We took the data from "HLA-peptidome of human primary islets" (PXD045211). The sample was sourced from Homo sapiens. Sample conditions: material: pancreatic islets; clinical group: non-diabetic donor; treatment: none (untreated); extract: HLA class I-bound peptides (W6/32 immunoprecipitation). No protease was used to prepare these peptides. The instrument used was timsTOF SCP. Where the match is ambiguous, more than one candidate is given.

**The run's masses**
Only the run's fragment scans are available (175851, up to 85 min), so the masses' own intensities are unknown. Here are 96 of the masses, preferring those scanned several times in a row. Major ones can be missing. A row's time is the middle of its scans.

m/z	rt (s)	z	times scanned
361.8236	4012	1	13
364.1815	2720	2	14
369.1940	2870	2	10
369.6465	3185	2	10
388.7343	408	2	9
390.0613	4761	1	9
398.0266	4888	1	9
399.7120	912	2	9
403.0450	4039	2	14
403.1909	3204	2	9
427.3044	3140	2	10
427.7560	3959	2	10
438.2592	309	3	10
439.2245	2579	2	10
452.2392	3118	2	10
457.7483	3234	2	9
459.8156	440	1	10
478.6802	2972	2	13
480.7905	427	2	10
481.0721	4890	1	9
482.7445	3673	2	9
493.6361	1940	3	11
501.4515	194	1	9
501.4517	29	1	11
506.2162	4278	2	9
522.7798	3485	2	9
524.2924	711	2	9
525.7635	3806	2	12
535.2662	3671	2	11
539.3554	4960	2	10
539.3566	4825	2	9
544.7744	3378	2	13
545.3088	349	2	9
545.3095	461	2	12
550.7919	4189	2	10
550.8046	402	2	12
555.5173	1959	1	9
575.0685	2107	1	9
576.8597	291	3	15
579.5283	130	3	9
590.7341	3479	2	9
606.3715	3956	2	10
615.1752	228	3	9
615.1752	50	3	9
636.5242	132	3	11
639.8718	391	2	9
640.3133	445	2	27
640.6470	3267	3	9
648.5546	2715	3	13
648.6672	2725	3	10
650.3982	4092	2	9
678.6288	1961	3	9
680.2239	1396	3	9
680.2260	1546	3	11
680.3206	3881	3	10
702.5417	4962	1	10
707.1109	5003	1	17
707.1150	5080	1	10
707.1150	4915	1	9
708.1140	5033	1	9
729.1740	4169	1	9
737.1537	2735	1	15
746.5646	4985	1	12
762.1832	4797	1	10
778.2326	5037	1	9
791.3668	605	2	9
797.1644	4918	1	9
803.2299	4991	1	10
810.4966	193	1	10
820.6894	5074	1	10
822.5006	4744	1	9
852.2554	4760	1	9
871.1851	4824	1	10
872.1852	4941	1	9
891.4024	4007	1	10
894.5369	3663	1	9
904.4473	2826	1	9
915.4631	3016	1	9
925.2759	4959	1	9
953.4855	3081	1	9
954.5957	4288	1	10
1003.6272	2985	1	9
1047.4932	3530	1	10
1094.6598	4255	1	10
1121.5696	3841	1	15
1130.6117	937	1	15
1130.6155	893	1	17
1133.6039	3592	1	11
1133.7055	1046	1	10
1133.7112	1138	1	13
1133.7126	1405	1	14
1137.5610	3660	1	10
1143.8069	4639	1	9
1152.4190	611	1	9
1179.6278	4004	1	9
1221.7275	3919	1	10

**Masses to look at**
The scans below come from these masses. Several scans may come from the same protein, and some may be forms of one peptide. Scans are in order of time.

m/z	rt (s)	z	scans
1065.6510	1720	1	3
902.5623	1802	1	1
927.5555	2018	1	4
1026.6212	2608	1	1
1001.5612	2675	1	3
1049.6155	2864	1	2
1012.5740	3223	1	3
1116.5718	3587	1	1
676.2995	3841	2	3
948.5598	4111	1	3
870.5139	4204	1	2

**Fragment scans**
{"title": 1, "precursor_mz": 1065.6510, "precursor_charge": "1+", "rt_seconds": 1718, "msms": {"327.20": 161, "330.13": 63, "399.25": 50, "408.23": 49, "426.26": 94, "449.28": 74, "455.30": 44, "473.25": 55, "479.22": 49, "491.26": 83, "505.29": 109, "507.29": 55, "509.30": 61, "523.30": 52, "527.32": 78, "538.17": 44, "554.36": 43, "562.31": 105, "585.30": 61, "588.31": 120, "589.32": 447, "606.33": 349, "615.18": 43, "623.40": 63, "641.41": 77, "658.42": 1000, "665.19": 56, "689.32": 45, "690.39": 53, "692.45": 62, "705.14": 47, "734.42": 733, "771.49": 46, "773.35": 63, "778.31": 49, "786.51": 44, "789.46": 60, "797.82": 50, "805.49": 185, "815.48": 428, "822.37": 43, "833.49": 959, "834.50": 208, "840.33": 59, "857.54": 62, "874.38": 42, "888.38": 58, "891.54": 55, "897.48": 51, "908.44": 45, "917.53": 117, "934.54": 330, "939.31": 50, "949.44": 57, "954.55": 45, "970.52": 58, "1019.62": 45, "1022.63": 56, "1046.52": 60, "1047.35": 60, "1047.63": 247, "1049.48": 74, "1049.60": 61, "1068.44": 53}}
Sequences that fit:
#1 (pyro)-QPAKPTKVTL | 95%
Source protein: Tight junction protein 1 (TJP1, Q07157)
Explained peaks: 327.20 is int(KPT), 408.23 is b4, 455.30 is int(KPTK), 505.29 is b5, 527.32 is int(PTKVT), 588.31 is b6-H2O, 606.33 is b6, 623.40 is int(PAKPTK), 658.42 is y6, 734.42 is b7, 786.51 is y7, 805.49 is a8, 815.48 is b8-H2O, 833.49 is b8, 834.50 is b8 M+1, 857.54 is y8, 917.53 is b9-NH3, 934.54 is b9, 1047.63 is precursor-H2O

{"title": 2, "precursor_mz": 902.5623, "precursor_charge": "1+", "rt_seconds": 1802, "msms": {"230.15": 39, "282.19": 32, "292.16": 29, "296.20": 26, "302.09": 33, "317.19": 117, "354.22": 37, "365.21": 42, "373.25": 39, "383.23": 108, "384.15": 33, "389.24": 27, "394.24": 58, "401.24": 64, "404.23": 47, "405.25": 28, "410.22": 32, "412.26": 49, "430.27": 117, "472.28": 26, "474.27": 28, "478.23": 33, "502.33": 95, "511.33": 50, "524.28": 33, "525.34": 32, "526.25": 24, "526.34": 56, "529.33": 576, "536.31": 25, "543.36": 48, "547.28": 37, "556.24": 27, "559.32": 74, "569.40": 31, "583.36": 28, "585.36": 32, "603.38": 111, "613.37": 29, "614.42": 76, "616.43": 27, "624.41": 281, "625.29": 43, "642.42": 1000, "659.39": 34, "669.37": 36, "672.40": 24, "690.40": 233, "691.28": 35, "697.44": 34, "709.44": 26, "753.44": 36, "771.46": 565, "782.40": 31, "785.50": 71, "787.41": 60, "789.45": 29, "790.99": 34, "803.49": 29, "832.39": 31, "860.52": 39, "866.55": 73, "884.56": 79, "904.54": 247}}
Sequences that fit:
#1 VLSTKIEI | 98%
Source protein: Protein SGT1 homolog (SUGT1, Q9Y2Z0)
Explained peaks: 230.15 is int(TK), 373.25 is a4, 383.23 is b4-H2O, 401.24 is b4, 472.28 is int(TKIE), 502.33 is y4, 511.33 is b5-H2O, 529.33 is b5, 585.36 is y5-H2O, 603.38 is y5, 614.42 is a6, 624.41 is b6-H2O, 642.42 is b6, 672.40 is y6-H2O, 690.40 is y6, 753.44 is b7-H2O, 771.46 is b7, 803.49 is y7, 884.56 is precursor-H2O

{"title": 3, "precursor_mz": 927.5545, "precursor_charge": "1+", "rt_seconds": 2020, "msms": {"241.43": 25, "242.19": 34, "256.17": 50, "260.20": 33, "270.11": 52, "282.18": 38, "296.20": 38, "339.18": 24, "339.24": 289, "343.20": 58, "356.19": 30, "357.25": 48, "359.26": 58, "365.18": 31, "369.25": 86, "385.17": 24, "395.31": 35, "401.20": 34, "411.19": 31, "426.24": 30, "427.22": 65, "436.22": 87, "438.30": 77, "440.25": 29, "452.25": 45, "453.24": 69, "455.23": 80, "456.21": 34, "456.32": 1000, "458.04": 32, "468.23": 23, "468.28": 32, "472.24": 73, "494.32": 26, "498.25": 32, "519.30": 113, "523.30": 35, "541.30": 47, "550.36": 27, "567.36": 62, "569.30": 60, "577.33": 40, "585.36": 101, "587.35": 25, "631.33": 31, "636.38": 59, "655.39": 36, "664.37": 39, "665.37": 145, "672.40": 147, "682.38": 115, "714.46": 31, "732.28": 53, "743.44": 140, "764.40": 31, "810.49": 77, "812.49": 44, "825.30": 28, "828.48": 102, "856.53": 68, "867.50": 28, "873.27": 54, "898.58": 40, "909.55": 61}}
Sequences that fit:
#1 ALASEPLKV | 99%
Source protein: Oxidation resistance protein 1 (OXR1, Q8N573)
Explained peaks: 242.19 is int(LK), 256.17 is b3, 339.24 is int(PLK), 343.20 is b4, 359.26 is y3, 385.17 is int(ASEP), 401.20 is int(LASE), 427.22 is int(SEPL), 456.32 is y4, 468.28 is int(EPLK), 472.24 is b5, 541.30 is a6, 567.36 is y5-H2O, 569.30 is b6, 585.36 is y5, 664.37 is b7-H2O, 672.40 is y6, 682.38 is b7, 743.44 is y7, 856.53 is y8, 909.55 is precursor-H2O

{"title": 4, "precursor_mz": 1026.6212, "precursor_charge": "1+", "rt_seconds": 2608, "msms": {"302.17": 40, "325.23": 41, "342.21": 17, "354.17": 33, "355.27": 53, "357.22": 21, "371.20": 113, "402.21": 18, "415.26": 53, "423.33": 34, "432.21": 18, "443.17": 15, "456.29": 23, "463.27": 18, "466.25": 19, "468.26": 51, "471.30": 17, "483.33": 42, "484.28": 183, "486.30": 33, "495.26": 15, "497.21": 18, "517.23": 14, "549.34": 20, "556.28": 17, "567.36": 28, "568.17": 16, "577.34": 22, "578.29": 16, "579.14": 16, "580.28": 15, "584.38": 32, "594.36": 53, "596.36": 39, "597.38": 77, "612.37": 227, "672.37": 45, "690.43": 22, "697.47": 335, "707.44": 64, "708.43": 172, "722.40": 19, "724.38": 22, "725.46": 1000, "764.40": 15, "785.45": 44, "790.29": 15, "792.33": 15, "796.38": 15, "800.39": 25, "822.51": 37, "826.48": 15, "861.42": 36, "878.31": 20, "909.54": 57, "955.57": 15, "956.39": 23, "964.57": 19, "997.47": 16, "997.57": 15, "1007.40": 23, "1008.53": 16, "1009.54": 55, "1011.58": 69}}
Sequences that fit:
#1 KILQELPSV | 99%
Source protein: Protein IWS1 homolog (IWS1, Q96ST2)
Explained peaks: 302.17 is y3, 355.27 is b3, 371.20 is int(LQE), 415.26 is y4, 483.33 is b4, 484.28 is int(ILQE), 584.38 is a5, 594.36 is b5-H2O, 612.37 is b5, 672.37 is y6, 697.47 is a6, 707.44 is b6-H2O, 708.43 is b6-NH3, 725.46 is b6, 785.45 is y7, 822.51 is b7, 909.54 is b8

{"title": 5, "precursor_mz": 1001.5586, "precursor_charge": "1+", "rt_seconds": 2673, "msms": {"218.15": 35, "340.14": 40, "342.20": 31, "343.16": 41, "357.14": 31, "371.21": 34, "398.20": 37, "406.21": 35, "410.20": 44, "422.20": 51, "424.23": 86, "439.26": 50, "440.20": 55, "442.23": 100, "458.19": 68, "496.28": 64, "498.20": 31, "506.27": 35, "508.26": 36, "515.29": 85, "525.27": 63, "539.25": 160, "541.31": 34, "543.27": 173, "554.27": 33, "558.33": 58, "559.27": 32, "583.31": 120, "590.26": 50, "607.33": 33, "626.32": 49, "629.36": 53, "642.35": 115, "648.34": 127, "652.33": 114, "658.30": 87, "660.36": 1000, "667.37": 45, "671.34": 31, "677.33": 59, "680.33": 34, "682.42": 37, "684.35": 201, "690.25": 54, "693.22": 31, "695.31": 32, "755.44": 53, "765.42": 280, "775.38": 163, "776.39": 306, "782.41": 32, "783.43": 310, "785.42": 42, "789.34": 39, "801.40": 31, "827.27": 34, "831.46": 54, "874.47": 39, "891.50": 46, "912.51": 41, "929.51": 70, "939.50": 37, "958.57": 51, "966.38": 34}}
Sequences that fit:
#1 IIDPGSTVTV | 98%
Source protein: Vesicle-associated membrane protein-associated protein A (VAPA, Q9P0L0)
Explained peaks: 342.20 is b3, 343.16 is int(PGST), 357.14 is int(DPGS), 439.26 is b4, 442.23 is int(PGSTV), 496.28 is b5, 506.27 is y5, 583.31 is b6, 642.35 is y7-H2O, 660.36 is y7, 684.35 is b7, 755.44 is a8, 765.42 is b8-H2O, 775.38 is y8, 783.43 is b8

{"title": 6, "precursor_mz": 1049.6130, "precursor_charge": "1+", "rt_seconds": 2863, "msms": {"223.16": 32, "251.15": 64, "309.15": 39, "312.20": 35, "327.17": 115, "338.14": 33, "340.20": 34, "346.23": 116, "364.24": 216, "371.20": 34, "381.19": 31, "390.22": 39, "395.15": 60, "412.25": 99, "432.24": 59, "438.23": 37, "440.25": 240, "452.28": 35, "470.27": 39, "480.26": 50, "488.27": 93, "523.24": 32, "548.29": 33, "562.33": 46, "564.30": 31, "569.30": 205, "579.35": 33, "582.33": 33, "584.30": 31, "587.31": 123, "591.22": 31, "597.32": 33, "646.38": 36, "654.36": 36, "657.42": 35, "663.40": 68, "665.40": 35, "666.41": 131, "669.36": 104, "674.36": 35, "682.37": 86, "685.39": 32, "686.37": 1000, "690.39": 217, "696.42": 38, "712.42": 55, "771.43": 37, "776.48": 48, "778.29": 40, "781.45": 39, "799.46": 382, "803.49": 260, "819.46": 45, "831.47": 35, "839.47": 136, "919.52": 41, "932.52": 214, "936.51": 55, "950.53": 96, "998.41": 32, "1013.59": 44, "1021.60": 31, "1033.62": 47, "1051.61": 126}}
Sequences that fit:
#1 HLLPTQLEV | 95%
Source protein: INO80 complex subunit D (INO80D, Q53TQ3)
Explained peaks: 251.15 is b2, 312.20 is int(LPT), 327.17 is int(PTQ), 364.24 is b3, 440.25 is int(LPTQ), 488.27 is y4, 569.30 is int(PTQLE), 686.37 is y6, 690.39 is b6, 781.45 is y7-H2O, 799.46 is y7, 803.49 is b7, 932.52 is b8

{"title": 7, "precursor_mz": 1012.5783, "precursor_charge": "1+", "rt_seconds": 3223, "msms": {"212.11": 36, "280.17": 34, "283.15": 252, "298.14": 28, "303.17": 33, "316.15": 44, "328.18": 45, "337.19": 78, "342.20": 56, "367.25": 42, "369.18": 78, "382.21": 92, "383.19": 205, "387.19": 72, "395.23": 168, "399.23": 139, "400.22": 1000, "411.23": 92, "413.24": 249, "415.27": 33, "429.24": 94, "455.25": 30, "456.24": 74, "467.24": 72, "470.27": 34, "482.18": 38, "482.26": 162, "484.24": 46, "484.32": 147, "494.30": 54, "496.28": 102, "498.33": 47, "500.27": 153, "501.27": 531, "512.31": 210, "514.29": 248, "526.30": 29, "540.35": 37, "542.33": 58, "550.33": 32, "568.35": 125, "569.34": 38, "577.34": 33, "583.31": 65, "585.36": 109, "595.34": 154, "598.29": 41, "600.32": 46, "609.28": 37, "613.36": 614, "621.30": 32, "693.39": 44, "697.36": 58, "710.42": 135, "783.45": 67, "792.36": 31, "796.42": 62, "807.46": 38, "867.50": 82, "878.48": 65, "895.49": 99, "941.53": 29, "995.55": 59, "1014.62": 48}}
Sequences that fit:
#1 ALLDVTPNAV | 99%
Source protein: Tight junction protein 1 (TJP1, Q07157)
Explained peaks: 212.11 is int(PN), 298.14 is int(DVT-H2O), 303.17 is y3, 316.15 is int(DVT), 328.18 is int(LDV), 342.20 is int(LLD), 382.21 is y4-H2O, 400.22 is y4, 413.24 is b4, 429.24 is int(LDVT), 484.24 is y5-NH3, 484.32 is a5, 494.30 is b5-H2O, 501.27 is y5, 512.31 is b5, 583.31 is y6-NH3, 585.36 is a6, 595.34 is b6-H2O, 613.36 is b6, 697.36 is y7-H2O, 710.42 is b7, 867.50 is a9, 878.48 is b9-NH3, 895.49 is b9, 941.53 is y9, 995.55 is precursor-NH3

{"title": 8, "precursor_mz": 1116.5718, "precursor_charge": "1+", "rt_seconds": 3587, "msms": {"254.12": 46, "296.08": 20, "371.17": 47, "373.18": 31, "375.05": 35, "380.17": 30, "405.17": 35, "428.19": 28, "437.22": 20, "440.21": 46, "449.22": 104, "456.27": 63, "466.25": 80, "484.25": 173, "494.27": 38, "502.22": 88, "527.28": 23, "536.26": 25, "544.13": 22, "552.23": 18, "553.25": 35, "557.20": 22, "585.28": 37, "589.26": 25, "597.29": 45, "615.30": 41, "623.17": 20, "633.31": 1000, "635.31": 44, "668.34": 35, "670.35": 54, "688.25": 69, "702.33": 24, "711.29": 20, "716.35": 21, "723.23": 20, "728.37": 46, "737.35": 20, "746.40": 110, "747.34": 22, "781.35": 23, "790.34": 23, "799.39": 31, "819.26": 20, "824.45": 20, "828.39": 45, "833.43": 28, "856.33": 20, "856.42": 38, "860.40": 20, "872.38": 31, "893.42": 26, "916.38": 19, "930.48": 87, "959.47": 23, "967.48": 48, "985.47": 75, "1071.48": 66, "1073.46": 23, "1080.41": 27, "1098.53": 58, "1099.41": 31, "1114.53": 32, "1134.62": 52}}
Sequences that fit:
#1 WPSLPSSTEL | 99%
Source protein: Golgi reassembly-stacking protein 1 (GORASP1, Q9BQQ3)
Explained peaks: 371.17 is b3, 405.17 is int(SSTE), 456.27 is a4, 484.25 is b4, 502.22 is int(PSSTE), 536.26 is y5, 615.30 is y6-H2O, 633.31 is y6, 668.34 is b6, 746.40 is y7, 833.43 is y8, 856.42 is b8, 930.48 is y9, 985.47 is b9

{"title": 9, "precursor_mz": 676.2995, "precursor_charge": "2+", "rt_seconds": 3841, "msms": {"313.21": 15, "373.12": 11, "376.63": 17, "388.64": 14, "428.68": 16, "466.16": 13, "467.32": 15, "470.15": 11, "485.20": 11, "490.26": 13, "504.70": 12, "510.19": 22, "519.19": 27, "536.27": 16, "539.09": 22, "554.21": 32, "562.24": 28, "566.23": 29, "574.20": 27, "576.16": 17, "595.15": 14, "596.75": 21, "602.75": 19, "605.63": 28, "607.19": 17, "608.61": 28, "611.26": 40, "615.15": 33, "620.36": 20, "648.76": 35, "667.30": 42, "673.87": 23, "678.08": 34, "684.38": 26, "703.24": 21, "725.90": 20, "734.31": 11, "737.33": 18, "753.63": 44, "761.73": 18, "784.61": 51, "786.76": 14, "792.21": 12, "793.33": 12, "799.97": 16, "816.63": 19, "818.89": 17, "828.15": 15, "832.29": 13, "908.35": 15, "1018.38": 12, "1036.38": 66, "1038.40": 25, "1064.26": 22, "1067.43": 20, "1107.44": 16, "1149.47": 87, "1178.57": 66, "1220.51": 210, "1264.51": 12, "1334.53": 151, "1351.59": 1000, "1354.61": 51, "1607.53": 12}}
Sequences that fit: unidentified

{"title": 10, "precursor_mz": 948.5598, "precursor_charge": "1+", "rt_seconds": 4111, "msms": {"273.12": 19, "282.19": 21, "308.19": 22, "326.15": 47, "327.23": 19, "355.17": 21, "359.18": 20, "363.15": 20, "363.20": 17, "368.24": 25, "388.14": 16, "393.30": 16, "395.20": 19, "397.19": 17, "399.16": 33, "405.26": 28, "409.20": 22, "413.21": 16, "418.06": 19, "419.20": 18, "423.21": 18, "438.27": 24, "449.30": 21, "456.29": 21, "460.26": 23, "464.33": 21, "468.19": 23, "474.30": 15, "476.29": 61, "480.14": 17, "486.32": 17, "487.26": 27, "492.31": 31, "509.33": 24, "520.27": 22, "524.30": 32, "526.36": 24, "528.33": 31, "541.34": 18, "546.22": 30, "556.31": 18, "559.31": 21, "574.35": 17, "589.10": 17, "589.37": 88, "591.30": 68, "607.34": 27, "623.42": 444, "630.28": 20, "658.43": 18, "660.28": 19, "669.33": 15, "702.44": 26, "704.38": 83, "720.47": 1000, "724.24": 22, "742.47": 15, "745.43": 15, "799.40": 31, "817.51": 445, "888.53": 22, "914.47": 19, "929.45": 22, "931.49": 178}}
Sequences that fit:
#1 MPPPPALLL | 99%
Source protein: Transcription factor 7-like 2 (TCF7L2, Q9NQB0)
Explained peaks: 282.19 is int(PAL), 326.15 is b3, 363.20 is int(PPPA), 423.21 is b4, 460.26 is int(PPPPA), 476.29 is int(PPPAL), 520.27 is b5, 526.36 is y5, 589.37 is int(PPPALL), 591.30 is b6, 623.42 is y6, 704.38 is b7, 720.47 is y7

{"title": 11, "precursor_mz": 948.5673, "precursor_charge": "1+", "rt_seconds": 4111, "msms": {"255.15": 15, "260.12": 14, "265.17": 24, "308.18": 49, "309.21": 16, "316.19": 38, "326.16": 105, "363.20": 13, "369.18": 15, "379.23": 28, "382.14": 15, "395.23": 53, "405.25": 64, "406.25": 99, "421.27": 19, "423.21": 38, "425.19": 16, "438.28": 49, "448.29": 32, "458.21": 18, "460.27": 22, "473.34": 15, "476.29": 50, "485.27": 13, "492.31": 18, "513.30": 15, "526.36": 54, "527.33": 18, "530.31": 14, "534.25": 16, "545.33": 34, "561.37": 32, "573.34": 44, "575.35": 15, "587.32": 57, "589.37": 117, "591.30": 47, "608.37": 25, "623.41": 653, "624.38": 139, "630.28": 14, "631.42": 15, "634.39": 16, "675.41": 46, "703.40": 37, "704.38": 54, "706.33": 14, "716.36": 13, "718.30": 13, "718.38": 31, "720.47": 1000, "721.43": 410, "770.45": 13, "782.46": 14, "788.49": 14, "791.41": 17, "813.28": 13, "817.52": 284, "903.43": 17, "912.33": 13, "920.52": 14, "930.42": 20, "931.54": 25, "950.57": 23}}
Same precursor as scan 10 and at about the same time. Shared peaks include that scan's b3, b4, b6, b7, y5, y6 and y7.
Sequences that fit:
#1 MPPPPALLL | 99%
Source protein: Transcription factor 7-like 2 (TCF7L2, Q9NQB0)
Explained peaks: 326.16 is b3, 363.20 is int(PPPA), 379.23 is int(PPAL), 423.21 is b4, 476.29 is int(PPPAL), 526.36 is y5, 573.34 is int(PPPPAL), 589.37 is int(PPPALL), 591.30 is b6, 623.41 is y6, 704.38 is b7, 720.47 is y7, 817.52 is y8, 931.54 is precursor-NH3

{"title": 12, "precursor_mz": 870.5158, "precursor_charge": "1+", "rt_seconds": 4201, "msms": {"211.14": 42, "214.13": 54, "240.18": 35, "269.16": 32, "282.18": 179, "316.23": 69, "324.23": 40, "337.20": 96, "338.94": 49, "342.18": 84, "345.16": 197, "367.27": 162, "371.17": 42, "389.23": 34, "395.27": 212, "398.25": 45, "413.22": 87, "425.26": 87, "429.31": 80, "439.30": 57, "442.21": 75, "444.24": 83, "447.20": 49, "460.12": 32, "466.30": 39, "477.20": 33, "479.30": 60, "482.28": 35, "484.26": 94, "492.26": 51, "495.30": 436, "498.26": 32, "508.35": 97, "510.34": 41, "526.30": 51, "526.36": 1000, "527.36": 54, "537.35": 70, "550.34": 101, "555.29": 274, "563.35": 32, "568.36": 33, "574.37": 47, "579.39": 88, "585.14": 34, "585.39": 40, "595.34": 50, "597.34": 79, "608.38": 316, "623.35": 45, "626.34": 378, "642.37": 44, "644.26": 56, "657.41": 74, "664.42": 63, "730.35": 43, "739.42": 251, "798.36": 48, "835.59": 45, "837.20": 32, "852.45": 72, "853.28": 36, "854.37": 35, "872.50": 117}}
Sequences that fit:
#1 AAAMPLALL | 99%
Source protein: GPI-anchor transamidase component PIGT (PIGT, Q969N2)
Explained peaks: 214.13 is b3, 282.18 is int(PLA), 316.23 is y3, 342.18 is int(MPL), 345.16 is b4, 371.17 is int(AAMP), 395.27 is int(PLAL), 413.22 is int(AMPL), 429.31 is y4, 442.21 is b5, 526.36 is y5, 527.36 is y5 M+1, 555.29 is b6, 626.34 is b7, 657.41 is y6, 739.42 is b8

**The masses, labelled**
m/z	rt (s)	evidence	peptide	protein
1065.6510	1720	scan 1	(pyro)-QPAKPTKVTL	TJP1
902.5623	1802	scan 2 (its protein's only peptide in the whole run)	VLSTKIEI	SUGT1 (rests on one peptide)
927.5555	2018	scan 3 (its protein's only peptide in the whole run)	ALASEPLKV	OXR1 (rests on one peptide)
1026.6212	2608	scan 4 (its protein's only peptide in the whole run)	KILQELPSV	IWS1 (rests on one peptide)
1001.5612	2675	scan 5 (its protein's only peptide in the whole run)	IIDPGSTVTV	VAPA (rests on one peptide)
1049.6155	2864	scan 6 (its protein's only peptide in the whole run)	HLLPTQLEV	INO80D (rests on one peptide)
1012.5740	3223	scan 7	ALLDVTPNAV	TJP1
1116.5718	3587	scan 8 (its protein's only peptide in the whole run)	WPSLPSSTEL	GORASP1 (rests on one peptide)
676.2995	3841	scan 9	unassigned	-
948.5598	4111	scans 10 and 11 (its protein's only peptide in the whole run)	MPPPPALLL	TCF7L2 (rests on one peptide)
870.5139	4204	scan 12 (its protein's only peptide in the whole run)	AAAMPLALL	PIGT (rests on one peptide)

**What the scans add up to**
- Scans 1 and 7: 2 peptides of Tight junction protein 1 (TJP1, Q07157). These scans cover residues 180-189 and 704-713 of its 1748 residues.